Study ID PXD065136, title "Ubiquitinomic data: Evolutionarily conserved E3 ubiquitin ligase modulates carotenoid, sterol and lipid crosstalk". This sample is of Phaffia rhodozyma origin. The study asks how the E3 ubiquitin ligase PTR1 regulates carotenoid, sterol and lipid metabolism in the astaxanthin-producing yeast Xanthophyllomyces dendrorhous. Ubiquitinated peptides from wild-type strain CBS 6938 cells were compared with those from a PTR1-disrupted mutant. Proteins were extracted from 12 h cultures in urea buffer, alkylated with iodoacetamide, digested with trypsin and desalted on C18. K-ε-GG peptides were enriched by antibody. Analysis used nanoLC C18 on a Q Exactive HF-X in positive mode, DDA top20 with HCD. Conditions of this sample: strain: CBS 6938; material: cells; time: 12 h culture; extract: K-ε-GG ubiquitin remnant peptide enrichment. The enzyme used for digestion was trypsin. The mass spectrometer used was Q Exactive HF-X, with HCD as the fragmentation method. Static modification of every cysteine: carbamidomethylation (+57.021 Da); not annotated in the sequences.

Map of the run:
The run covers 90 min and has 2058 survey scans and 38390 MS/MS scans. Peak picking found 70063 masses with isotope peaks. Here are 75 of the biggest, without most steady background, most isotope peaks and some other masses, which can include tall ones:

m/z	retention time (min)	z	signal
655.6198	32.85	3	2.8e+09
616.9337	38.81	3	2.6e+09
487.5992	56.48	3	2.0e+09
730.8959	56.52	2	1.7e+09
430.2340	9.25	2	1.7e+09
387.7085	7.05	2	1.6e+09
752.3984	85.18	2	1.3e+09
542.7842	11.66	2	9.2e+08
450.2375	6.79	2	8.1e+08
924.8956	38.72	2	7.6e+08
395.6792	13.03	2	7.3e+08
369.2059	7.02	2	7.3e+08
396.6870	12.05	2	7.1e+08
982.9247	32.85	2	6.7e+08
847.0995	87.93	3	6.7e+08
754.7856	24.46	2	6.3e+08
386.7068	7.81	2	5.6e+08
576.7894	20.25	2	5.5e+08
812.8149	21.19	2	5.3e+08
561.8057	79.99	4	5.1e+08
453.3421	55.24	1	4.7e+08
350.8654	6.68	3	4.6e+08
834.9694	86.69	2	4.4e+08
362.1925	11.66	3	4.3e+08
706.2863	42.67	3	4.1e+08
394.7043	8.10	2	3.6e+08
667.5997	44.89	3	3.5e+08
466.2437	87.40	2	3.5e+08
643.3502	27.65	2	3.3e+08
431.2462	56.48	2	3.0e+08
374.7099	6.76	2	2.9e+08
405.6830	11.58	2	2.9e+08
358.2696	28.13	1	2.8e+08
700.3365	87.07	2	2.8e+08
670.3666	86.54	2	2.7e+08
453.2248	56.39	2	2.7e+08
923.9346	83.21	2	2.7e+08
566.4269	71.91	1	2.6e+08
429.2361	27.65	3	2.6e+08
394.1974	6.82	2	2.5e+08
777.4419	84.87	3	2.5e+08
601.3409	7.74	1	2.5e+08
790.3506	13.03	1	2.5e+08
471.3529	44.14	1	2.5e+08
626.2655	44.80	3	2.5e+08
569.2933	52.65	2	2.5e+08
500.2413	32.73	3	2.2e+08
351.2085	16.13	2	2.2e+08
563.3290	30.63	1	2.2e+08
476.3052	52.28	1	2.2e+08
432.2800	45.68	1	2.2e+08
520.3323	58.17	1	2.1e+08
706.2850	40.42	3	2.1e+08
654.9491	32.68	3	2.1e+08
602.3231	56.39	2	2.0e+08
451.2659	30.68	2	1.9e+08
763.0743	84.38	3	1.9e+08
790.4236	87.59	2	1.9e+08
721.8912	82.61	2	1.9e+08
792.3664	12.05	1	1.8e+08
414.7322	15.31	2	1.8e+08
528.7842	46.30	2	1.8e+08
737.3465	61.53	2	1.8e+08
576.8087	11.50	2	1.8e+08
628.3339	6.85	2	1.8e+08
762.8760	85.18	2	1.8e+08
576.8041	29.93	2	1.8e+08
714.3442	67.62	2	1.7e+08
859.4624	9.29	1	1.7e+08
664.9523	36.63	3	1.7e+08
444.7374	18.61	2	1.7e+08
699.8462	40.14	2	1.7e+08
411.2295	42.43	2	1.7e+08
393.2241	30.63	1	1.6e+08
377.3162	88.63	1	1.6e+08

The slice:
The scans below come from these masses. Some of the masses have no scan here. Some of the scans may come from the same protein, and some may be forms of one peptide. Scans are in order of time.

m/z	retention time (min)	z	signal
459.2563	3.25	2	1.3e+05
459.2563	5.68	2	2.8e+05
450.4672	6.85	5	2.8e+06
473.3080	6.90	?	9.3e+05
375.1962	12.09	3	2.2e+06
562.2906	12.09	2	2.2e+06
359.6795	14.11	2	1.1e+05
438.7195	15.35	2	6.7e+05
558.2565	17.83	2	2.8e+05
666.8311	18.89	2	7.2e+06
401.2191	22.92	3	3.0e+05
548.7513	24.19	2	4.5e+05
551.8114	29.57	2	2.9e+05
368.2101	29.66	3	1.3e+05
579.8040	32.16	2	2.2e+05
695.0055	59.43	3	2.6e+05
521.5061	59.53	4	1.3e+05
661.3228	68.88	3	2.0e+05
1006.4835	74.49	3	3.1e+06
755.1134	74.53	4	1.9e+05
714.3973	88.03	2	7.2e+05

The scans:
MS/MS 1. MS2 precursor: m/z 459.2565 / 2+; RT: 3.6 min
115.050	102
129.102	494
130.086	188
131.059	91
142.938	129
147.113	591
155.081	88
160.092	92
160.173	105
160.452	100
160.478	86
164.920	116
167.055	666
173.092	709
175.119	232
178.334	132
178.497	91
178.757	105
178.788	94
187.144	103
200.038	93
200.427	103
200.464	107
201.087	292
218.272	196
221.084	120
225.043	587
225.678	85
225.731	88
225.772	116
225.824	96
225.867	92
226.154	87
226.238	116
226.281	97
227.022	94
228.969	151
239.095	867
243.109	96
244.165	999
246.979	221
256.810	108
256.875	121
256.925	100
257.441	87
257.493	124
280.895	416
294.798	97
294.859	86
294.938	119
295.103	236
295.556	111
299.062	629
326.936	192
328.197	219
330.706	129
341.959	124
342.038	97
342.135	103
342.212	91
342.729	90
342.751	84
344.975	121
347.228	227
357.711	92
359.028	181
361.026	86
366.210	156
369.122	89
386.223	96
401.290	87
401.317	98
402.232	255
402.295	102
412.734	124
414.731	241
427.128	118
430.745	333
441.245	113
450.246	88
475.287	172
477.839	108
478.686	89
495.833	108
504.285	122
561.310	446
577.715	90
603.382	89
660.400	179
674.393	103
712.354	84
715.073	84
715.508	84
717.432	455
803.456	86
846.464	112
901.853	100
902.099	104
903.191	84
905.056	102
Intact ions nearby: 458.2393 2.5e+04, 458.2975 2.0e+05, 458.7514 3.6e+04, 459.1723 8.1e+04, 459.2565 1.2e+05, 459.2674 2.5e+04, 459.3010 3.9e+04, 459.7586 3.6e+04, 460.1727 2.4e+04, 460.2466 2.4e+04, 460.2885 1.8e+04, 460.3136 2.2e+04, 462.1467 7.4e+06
Identified fragments: 129.102 -> y1-18, 130.086 -> y1-17, 147.113 -> y1, 173.092 -> a2, 201.087 -> b2, 347.228 -> y3, 414.731 -> y6-18^2, 450.246 -> parent-18^2, 475.287 -> y4, 717.432 -> y5, 846.464 -> y6
Possible peptides:
- AEK[GG]QSIK: 0.98

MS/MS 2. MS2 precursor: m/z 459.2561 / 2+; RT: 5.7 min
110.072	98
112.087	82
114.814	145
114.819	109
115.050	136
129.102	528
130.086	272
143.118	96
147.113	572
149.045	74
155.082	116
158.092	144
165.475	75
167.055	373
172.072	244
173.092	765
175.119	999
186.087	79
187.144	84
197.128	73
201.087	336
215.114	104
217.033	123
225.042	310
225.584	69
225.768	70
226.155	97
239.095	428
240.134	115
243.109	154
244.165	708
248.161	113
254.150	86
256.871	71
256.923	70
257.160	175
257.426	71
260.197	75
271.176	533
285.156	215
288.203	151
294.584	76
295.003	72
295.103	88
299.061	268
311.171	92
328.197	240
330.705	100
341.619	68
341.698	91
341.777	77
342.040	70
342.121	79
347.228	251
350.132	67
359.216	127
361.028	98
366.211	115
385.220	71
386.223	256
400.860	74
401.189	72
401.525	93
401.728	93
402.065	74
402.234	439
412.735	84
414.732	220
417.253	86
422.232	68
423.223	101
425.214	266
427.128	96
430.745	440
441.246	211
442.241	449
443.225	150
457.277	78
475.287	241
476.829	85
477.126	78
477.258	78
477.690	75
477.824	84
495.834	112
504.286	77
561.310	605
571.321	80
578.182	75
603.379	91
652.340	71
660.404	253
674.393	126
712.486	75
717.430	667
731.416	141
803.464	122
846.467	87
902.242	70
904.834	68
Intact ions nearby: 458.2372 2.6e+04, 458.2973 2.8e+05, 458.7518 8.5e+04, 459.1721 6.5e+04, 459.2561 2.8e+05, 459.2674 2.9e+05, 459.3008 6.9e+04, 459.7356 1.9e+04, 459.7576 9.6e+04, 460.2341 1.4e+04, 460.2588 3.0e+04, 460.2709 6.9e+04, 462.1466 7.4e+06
Same precursor as scan 1, but 2 min later. Shared peaks include scan 1's b2, y1, y3, y4, y5 and y6.
Identified fragments: 129.102 -> y1-18, 130.086 -> y1-17, 147.113 -> y1, 173.092 -> a2, 201.087 -> b2, 260.197 -> y2, 347.228 -> y3, 359.216 -> y5^2, 414.732 -> y6-18^2, 425.214 -> b3-18, 443.225 -> b3, 457.277 -> y4-18, 475.287 -> y4, 571.321 -> int(K[GG]QSI), 717.430 -> y5, 846.467 -> y6
Possible peptides:
- AEK[GG]QSIK: 0.99

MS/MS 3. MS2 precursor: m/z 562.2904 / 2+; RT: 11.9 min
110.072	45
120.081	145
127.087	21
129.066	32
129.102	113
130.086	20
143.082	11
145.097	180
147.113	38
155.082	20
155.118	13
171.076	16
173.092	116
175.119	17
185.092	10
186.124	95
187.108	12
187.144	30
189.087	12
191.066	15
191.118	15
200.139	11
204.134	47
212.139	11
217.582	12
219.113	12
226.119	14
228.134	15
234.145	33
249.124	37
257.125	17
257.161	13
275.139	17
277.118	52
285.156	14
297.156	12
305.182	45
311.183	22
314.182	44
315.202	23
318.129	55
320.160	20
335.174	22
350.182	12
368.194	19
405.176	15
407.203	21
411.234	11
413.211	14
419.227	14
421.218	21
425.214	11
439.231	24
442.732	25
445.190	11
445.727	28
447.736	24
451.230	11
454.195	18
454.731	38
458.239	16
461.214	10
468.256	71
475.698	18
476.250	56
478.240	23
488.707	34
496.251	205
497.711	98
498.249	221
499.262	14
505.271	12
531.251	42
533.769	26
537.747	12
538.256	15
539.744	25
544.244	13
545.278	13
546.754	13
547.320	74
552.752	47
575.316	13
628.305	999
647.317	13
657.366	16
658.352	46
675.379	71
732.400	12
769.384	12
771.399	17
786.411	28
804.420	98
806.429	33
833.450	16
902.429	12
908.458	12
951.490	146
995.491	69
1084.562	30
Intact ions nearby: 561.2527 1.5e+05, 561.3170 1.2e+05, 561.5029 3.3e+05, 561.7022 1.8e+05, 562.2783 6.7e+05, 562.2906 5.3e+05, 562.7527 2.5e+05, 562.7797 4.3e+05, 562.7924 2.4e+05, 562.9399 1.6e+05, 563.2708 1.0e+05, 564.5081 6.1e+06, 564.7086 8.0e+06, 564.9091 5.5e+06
Identified fragments: 120.081 -> Imm-F, 129.102 -> y1-18, 130.086 -> y1-17, 145.097 -> a2, 147.113 -> y1, 155.082 -> b2-18, 173.092 -> b2, 186.124 -> y2-18, 187.108 -> y2-17, 204.134 -> y2, 305.182 -> y3, 320.160 -> b3, 405.176 -> int(FEQ), 476.250 -> y7^2, 547.320 -> y4, 647.317 -> int(FEQK[GG]), 657.366 -> y5-18, 658.352 -> y5-17, 675.379 -> y5, 786.411 -> y6-18, 804.420 -> y6, 902.429 -> b7-18, 951.490 -> y7
Possible peptides:
- TAFEQK[GG]TGK: 0.99

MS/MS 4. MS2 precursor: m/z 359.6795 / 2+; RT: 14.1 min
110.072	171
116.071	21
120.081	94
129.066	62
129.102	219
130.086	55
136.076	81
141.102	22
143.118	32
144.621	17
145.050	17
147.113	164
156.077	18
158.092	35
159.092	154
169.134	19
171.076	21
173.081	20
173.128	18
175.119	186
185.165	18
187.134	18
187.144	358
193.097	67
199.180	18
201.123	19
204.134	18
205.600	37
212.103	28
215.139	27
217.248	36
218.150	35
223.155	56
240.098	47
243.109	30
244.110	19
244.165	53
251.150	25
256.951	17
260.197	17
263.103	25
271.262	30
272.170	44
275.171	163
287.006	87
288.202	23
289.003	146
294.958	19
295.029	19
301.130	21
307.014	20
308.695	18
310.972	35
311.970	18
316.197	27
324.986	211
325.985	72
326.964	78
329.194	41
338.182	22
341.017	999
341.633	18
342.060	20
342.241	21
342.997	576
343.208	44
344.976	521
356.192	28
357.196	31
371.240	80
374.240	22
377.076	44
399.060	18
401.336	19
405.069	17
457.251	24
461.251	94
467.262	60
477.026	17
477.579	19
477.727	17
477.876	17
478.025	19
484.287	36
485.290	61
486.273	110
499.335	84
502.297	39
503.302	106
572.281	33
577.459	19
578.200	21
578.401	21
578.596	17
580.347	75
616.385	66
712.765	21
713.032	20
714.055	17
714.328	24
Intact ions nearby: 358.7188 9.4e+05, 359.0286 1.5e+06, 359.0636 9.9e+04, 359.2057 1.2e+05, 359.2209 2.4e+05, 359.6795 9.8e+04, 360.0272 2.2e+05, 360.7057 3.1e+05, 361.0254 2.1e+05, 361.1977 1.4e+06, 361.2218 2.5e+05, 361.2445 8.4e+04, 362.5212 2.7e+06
Identified fragments: none
Possible peptides: not identified

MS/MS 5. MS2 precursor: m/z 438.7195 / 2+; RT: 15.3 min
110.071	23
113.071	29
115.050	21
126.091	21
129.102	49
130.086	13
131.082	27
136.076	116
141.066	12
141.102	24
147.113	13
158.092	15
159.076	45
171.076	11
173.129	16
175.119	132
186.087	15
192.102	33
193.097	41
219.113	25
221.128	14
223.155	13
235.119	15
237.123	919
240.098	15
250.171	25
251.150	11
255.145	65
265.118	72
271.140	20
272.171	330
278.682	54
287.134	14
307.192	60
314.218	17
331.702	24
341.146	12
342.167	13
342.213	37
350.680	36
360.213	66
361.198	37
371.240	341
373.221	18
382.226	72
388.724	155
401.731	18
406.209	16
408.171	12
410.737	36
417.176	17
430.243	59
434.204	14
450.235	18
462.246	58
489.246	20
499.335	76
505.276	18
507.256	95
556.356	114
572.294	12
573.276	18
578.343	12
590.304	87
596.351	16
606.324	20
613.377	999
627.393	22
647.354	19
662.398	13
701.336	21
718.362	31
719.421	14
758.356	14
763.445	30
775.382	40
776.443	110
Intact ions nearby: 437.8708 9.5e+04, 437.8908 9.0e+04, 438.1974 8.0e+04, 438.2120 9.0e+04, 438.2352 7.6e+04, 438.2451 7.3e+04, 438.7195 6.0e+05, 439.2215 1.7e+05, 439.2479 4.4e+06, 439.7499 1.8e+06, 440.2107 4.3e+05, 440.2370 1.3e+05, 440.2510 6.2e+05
Identified fragments: 131.082 -> a2, 141.066 -> b2-18, 158.092 -> y1-17, 159.076 -> b2, 175.119 -> y1, 287.134 -> b3, 350.680 -> y5-18^2, 361.198 -> y2, 462.246 -> y3, 572.294 -> y4-18, 573.276 -> y4-17, 590.304 -> y4, 701.336 -> y5-17, 718.362 -> y5, 758.356 -> y6-17, 775.382 -> y6
Possible peptides:
- TGQQTWR: 0.90

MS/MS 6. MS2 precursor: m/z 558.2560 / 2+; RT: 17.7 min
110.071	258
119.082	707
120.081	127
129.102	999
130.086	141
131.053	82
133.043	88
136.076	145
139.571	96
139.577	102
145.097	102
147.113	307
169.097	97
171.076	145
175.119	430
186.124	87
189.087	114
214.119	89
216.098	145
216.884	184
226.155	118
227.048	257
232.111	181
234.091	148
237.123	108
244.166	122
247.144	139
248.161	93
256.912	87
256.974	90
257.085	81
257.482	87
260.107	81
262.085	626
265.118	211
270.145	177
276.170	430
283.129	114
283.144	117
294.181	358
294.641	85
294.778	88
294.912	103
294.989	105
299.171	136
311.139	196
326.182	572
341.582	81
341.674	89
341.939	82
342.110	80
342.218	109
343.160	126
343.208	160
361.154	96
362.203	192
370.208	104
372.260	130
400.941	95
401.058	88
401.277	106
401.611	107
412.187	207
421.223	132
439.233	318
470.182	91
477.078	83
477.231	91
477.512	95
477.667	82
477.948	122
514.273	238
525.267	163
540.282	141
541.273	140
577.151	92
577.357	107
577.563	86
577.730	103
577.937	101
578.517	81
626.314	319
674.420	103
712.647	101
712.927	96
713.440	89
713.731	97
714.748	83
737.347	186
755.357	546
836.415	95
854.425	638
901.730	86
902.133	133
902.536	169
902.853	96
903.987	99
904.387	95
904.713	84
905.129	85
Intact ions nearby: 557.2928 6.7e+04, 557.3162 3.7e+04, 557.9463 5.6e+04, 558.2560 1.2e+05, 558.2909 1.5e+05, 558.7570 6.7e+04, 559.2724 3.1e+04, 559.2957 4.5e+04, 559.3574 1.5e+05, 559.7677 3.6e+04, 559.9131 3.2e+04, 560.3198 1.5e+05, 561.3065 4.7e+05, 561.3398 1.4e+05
Identified fragments: 129.102 -> y1-18, 130.086 -> y1-17, 133.043 -> Imm-C(cam), 136.076 -> Imm-Y, 147.113 -> y1, 234.091 -> a2, 248.161 -> y2, 262.085 -> b2, 361.154 -> b3, 362.203 -> y3, 525.267 -> y4, 626.314 -> y5, 737.347 -> y6-18, 755.357 -> y6, 836.415 -> y7-18, 854.425 -> y7
Possible peptides:
- TCVETYNTK: 0.99

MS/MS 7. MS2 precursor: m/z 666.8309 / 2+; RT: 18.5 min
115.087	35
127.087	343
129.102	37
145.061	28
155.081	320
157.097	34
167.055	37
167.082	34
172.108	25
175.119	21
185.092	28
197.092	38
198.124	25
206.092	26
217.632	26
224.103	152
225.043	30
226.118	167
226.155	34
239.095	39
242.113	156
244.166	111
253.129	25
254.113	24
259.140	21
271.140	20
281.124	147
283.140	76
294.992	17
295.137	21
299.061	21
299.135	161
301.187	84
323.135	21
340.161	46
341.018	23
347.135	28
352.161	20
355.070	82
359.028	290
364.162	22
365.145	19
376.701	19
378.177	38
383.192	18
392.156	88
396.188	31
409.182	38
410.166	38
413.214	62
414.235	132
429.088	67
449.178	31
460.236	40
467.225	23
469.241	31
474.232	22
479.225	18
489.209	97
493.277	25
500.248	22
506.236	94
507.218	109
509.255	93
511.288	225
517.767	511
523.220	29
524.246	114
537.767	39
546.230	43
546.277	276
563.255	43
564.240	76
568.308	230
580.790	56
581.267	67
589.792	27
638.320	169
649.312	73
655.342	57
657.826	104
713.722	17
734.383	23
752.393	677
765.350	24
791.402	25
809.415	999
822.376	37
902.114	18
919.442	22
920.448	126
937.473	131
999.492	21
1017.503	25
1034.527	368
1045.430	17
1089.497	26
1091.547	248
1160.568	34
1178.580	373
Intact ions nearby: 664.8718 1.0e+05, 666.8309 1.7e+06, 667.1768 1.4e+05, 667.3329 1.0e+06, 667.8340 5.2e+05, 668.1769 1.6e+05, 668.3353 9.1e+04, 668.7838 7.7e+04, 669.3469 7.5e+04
Identified fragments: none
Possible peptides: no confident match

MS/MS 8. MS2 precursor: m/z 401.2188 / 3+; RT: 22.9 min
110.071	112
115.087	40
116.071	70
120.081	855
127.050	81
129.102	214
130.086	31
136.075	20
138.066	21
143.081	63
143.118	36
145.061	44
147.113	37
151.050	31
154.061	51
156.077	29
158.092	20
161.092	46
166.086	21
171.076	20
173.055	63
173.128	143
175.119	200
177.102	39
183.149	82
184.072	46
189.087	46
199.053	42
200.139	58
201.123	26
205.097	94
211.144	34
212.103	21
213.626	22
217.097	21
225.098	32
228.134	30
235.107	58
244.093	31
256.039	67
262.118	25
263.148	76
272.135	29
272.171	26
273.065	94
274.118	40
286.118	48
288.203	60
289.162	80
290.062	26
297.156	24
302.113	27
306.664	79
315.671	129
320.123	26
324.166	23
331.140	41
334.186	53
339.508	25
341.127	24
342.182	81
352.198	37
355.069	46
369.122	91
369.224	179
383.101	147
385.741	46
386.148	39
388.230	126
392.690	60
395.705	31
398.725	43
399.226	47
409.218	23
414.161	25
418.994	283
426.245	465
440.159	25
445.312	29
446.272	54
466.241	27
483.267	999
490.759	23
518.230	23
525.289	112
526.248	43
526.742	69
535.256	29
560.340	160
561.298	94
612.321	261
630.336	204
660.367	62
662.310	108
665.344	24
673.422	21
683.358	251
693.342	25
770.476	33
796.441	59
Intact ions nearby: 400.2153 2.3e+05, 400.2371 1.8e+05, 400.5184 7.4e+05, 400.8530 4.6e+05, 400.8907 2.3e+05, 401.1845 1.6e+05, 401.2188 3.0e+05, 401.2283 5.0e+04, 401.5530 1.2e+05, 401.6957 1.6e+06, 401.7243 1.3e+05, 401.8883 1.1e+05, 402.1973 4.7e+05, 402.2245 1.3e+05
Identified fragments: 129.102 -> y1-18, 130.086 -> y1-17, 147.113 -> y1, 161.092 -> a2, 171.076 -> b2-18, 189.087 -> b2, 385.741 -> y7^2, 414.161 -> b4-18, 445.312 -> y4, 560.340 -> y5, 673.422 -> y6, 770.476 -> y7
Possible peptides:
- STQDPIN[Deamidated]GLKK: 0.80

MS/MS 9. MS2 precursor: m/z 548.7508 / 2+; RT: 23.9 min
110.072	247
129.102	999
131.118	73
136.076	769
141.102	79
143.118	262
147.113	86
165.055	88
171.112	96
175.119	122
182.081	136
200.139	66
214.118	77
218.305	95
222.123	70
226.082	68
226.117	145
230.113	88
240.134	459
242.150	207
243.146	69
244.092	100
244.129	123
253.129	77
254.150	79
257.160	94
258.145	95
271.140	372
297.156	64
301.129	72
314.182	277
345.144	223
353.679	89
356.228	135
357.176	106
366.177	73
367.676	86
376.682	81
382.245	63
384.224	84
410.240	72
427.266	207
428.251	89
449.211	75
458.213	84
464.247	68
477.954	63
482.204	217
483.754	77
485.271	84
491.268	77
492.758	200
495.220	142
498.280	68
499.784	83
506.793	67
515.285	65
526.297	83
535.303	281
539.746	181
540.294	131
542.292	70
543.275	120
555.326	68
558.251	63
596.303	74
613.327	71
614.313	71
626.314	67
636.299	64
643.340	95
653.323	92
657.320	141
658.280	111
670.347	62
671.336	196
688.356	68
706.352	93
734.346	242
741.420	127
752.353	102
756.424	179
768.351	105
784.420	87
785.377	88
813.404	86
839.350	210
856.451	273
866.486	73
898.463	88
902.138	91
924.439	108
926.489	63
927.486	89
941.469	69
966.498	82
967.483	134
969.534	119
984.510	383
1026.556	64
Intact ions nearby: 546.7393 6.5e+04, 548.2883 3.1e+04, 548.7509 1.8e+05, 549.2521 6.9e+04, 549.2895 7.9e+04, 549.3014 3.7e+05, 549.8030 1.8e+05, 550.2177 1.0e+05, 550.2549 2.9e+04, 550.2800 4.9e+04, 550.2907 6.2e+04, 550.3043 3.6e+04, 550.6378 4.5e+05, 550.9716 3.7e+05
Identified fragments: 110.072 -> Imm-H, 136.076 -> Imm-Y, 182.081 -> y1, 240.134 -> b2-18, 258.145 -> b2, 345.144 -> y2, 366.177 -> int(EVH), 367.676 -> b6-18^2, 376.682 -> b6^2, 449.211 -> b7-18^2, 458.213 -> b7^2, 482.204 -> y3, 495.220 -> int(EEVH), 539.746 -> parent-18^2, 734.346 -> b6-18, 752.353 -> b6, 839.350 -> y6
Possible peptides:
- EKEEVHYY: 0.30

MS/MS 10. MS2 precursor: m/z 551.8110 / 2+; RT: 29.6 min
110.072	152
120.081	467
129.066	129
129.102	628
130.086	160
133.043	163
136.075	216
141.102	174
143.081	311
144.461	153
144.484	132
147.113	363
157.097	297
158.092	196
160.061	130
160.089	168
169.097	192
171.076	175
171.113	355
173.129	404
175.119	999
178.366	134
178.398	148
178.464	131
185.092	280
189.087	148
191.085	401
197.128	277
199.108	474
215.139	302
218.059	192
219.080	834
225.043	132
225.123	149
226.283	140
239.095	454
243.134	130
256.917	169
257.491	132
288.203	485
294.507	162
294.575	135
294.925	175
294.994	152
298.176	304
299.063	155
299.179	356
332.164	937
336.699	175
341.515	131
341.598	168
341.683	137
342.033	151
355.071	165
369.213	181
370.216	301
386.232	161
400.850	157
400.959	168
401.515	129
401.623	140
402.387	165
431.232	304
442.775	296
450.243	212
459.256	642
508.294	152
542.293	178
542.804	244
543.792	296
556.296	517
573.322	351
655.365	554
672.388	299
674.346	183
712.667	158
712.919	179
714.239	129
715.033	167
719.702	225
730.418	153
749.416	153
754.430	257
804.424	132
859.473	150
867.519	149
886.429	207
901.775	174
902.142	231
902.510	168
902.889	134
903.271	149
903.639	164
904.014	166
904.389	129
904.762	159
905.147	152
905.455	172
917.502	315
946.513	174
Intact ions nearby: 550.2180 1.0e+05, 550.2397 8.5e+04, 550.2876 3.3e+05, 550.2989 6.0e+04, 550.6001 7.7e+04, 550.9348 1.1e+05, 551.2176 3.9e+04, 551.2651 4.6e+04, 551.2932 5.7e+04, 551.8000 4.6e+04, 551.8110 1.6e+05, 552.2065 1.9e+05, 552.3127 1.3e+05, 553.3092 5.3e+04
Identified fragments: 158.092 -> y1-17, 175.119 -> y1, 191.085 -> a2, 219.080 -> b2, 332.164 -> b3, 336.699 -> y6^2, 386.232 -> y7^2, 431.232 -> b4, 442.775 -> y8^2, 508.294 -> y9^2, 542.804 -> parent-18^2, 556.296 -> y5-17, 573.322 -> y5, 655.365 -> y6-17, 672.388 -> y6, 754.430 -> y7-17, 867.519 -> y8-17
Possible peptides:
- SMLVVGANRR: 0.90

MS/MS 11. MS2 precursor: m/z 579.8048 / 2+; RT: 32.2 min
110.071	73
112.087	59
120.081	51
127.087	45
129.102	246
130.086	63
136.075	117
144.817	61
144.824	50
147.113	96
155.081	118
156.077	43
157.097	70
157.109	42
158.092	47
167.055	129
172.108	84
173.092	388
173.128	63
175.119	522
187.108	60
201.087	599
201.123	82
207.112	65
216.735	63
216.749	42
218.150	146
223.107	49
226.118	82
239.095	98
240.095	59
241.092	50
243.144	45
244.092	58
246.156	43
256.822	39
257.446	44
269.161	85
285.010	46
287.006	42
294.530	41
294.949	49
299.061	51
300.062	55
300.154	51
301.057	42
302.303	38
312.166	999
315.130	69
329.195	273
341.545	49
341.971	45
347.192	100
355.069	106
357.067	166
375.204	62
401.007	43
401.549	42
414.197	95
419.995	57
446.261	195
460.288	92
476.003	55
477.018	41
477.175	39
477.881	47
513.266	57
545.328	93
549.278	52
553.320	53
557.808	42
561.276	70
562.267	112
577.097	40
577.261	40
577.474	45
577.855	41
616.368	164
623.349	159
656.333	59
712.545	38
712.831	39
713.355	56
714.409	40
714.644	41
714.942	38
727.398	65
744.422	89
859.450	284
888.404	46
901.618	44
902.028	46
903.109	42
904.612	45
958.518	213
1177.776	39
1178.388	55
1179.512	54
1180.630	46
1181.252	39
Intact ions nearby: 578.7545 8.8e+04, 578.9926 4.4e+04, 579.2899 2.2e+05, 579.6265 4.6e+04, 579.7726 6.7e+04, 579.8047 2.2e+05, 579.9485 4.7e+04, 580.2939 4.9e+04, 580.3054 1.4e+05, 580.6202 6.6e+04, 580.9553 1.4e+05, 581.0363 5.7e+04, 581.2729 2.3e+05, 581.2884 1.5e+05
Identified fragments: 129.102 -> y1-18, 130.086 -> y1-17, 147.113 -> y1, 173.092 -> a2, 201.087 -> b2, 201.123 -> y2-17, 218.150 -> y2, 300.154 -> b3, 315.130 -> int(DQA), 347.192 -> y3, 414.197 -> int(VDQA), 446.261 -> y4, 545.328 -> y5, 616.368 -> y6, 727.398 -> y7-17, 744.422 -> y7, 859.450 -> y8, 958.518 -> y9
Possible peptides:
- AEVDQAVVEAK: 0.99

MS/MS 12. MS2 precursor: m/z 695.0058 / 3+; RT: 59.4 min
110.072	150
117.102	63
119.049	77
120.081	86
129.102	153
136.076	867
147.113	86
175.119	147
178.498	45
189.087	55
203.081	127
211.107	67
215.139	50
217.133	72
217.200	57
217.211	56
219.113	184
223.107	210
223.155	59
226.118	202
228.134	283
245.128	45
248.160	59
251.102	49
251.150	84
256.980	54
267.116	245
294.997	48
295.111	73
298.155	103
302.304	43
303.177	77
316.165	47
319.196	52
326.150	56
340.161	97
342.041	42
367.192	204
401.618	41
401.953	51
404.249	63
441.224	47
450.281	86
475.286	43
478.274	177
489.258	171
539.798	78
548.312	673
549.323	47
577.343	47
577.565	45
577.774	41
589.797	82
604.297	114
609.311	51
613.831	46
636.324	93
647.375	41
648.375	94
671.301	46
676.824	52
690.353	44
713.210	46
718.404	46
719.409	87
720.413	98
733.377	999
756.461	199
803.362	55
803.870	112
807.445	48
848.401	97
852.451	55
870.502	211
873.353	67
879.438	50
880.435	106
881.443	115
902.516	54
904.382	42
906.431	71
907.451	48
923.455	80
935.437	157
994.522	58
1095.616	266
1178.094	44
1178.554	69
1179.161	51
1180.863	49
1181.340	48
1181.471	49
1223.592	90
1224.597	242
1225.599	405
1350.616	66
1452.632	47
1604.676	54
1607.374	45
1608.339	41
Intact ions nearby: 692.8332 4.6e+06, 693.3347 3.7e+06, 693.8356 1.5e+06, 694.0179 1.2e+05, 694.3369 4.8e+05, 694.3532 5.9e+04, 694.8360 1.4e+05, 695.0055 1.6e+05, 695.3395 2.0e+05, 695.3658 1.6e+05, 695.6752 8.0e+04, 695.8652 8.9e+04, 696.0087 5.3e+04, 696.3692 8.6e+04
Identified fragments: 110.072 -> Imm-H, 120.081 -> Imm-F, 175.119 -> y1, 211.107 -> b2-17, 228.134 -> b2, 303.177 -> y2, 367.192 -> y5^2, 450.281 -> a4, 478.274 -> b4, 489.258 -> y3, 636.324 -> y4, 671.301 -> int(PDTDK[GG]), 690.353 -> b6, 733.377 -> y5, 803.362 -> y12^2, 848.401 -> y6, 906.431 -> b8, 935.437 -> y7, 1350.616 -> b11
Possible peptides:
- VQIHPDTDK[GG]SDPFWQR: 0.99

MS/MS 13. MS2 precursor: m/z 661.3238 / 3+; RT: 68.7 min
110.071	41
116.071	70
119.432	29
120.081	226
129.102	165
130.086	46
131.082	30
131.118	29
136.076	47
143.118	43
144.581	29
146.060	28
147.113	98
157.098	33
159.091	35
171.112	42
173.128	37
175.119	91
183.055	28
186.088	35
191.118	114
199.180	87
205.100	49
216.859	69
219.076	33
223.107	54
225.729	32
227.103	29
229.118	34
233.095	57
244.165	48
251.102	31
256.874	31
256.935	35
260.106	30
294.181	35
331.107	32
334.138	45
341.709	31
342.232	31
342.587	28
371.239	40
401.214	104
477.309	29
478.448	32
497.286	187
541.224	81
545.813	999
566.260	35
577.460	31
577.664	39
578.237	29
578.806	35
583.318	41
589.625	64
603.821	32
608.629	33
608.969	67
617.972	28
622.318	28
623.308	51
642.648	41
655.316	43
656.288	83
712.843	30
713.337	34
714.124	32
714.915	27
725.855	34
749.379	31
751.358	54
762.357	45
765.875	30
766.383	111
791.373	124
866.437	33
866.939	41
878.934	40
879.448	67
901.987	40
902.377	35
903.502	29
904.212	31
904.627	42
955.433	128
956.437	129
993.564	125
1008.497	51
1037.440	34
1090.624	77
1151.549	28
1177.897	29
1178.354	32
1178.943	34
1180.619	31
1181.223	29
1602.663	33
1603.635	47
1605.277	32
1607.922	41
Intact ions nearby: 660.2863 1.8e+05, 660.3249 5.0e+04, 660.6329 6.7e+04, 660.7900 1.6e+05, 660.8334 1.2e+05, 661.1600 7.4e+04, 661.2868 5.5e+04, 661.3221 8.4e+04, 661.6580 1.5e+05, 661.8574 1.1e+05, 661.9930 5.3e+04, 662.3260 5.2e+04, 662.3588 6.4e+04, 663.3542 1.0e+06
Identified fragments: 120.081 -> Imm-F, 129.102 -> y1-18, 130.086 -> y1-17, 131.082 -> a2, 147.113 -> y1, 294.181 -> y2, 401.214 -> b3, 603.821 -> y10^2, 608.629 -> y14^3, 608.969 -> y14^3 isotope, 622.318 -> y5, 655.316 -> parent-18^3, 725.855 -> y12^2, 751.358 -> y6, 791.373 -> y13^2, 879.448 -> y7, 1008.497 -> y8
Possible peptides:
- TGK[GG]MEDVVEKEEAQFK: 0.99

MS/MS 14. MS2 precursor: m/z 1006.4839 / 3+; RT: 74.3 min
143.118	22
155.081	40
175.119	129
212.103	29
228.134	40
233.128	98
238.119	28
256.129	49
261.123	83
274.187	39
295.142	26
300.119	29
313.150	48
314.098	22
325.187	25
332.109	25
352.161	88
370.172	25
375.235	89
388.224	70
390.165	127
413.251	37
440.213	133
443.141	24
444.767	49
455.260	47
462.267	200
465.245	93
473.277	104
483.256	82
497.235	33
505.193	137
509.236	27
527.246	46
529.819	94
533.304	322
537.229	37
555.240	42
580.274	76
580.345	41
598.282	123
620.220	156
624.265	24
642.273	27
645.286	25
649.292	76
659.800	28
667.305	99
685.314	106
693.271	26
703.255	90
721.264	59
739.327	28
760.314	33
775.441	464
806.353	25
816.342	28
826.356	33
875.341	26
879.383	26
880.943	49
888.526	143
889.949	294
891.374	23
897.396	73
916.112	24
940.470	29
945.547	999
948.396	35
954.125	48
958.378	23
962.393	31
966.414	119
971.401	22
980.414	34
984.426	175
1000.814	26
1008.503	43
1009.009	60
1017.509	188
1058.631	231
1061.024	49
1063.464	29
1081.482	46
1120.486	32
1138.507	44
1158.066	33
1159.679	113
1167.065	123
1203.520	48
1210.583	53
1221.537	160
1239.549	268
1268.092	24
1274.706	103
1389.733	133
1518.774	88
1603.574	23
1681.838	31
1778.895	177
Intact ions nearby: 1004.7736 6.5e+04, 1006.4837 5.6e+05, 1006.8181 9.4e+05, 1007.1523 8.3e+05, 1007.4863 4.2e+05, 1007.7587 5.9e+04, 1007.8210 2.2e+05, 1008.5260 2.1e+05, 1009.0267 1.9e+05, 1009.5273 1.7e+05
Identified fragments: 155.081 -> int(GP), 175.119 -> y1, 212.103 -> int(GPG), 228.134 -> a3, 233.128 -> int(PY-28), 238.119 -> b3-18, 256.129 -> b3, 261.123 -> int(PY), 274.187 -> y2, 295.142 -> b4-18, 300.119 -> int(DSP), 313.150 -> b4, 314.098 -> int(DDT-18), 325.187 -> int(PGGL), 332.109 -> int(DDT), 352.161 -> b5-18, 370.172 -> b5, 375.235 -> y3, 388.224 -> y6^2, 390.165 -> int(PYE), 413.251 -> int(GIK[GG]), 440.213 -> int(PGGLD), 444.767 -> y7^2, 455.260 -> a6, 462.267 -> y4, 465.245 -> b6-18, 473.277 -> y8^2, 483.256 -> b6, 505.193 -> int(PYED), 527.246 -> int(PGGLDS), 529.819 -> y9^2, 533.304 -> y5, 555.240 -> int(PDSPGT), 580.274 -> b7-18, 580.345 -> y10^2, 598.282 -> b7, 620.220 -> int(PYEDD), 645.286 -> int(PGTPYE), 667.305 -> b8-18, 685.314 -> b8, 721.264 -> int(PYEDDT), 775.441 -> y6, 879.383 -> b10-18, 880.943 -> y15-18^2, 888.526 -> y7, 889.949 -> y15^2, 897.396 -> b10, 940.470 -> y16^2, 945.547 -> y8, 966.414 -> b11-18, 984.426 -> b11, 1000.814 -> parent-17^3, 1008.503 -> y18-18^2, 1009.009 -> y18-18^2 isotope, 1017.509 -> y18^2, 1058.631 -> y9, 1061.024 -> y19^2, 1063.464 -> b12-18, 1081.482 -> b12, 1120.486 -> b13-18, 1138.507 -> b13, 1158.066 -> y21-18^2, 1159.679 -> y10, 1167.065 -> y21^2, 1210.583 -> y22^2, 1221.537 -> b14-18, 1239.549 -> b14, 1268.092 -> y23^2, 1274.706 -> y11, 1389.733 -> y12, 1518.774 -> y13, 1681.838 -> y14, 1778.895 -> y15
Possible peptides:
- TGPGGLDSPDSPGTPYEDDTIGIK[GG]ASTVR: 0.99

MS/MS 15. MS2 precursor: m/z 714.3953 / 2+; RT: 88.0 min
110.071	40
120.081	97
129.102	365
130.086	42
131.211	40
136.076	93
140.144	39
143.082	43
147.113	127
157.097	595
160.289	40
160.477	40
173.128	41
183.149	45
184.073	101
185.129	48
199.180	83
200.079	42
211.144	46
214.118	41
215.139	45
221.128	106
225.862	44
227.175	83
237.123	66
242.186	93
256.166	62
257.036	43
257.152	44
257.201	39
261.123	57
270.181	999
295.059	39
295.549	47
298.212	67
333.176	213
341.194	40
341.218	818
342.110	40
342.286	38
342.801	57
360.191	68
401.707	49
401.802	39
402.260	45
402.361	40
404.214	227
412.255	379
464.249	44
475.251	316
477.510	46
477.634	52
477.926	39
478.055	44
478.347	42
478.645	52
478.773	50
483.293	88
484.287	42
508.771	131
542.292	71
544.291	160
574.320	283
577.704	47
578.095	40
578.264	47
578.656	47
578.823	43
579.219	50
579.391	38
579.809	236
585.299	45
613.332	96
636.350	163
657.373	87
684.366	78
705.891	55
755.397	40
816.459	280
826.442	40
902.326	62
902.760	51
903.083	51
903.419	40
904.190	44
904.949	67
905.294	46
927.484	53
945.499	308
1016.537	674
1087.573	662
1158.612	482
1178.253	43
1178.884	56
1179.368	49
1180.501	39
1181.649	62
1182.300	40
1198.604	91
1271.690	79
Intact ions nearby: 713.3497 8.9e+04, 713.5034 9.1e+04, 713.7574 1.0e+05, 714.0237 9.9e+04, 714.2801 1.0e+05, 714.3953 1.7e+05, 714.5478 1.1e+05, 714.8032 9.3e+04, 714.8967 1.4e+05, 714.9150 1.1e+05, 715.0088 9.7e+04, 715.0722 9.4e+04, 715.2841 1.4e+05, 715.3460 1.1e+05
Identified fragments: none
Possible peptides: no peptide assigned

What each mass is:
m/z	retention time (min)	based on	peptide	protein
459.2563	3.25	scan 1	AEK[GG]QSIK	General substrate transporter (A0A0F7SSK3)
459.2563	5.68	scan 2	AEK[GG]QSIK	General substrate transporter (A0A0F7SSK3)
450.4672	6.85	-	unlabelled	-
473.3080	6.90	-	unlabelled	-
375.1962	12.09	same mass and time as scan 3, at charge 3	TAFEQK[GG]TGK	Calcium-transporting ATPase (A0A0F7SQ77)
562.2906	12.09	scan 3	TAFEQK[GG]TGK	Calcium-transporting ATPase (A0A0F7SQ77)
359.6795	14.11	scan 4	unlabelled	-
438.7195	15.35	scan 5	TGQQTWR	alpha-1,2-Mannosidase (A0A0F7SNW2)
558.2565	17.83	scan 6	TCVETYNTK	alpha-1,2-Mannosidase (A0A0F7SNW2)
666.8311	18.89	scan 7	unlabelled	-
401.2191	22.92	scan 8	STQDPIN[Deamidated]GLKK (uncertain)	Pyruvate dehydrogenase E1 component subunit alpha (A0A0F7SLV6), if the peptide is right
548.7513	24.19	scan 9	EKEEVHYY (only a guess)	Pyruvate dehydrogenase E1 component subunit alpha (A0A0F7SLV6), if the peptide is right
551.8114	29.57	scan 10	SMLVVGANRR	General substrate transporter (A0A0F7SSK3)
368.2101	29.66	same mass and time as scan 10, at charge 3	SMLVVGANRR	General substrate transporter (A0A0F7SSK3)
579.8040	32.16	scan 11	AEVDQAVVEAK	Pyruvate dehydrogenase E1 component subunit alpha (A0A0F7SLV6)
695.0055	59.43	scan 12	VQIHPDTDK[GG]SDPFWQR	Calcium-transporting ATPase (A0A0F7SQ77)
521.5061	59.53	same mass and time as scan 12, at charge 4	VQIHPDTDK[GG]SDPFWQR	Calcium-transporting ATPase (A0A0F7SQ77)
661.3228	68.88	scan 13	TGK[GG]MEDVVEKEEAQFK	Calcium-transporting ATPase (A0A0F7SQ77)
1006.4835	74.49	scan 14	TGPGGLDSPDSPGTPYEDDTIGIK[GG]ASTVR	General substrate transporter (A0A0F7SSK3)
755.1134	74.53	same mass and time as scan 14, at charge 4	TGPGGLDSPDSPGTPYEDDTIGIK[GG]ASTVR	General substrate transporter (A0A0F7SSK3)
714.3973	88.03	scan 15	unlabelled	-

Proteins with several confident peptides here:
- Scans 1, 2, 10 and 14: 3 peptides of General substrate transporter (A0A0F7SSK3, Phaffia rhodozyma). These scans cover residues 22-50, 311-320 and 543-549 of its 559 residues.
- Scans 3, 12 and 13: 3 peptides of Calcium-transporting ATPase (A0A0F7SQ77, Phaffia rhodozyma). These scans cover residues 146-167 and 1314-1329 of its 1333 residues.
- Scans 5 and 6: 2 peptides of alpha-1,2-Mannosidase (A0A0F7SNW2, Phaffia rhodozyma). These scans cover residues 374-380 and 431-439 of its 586 residues.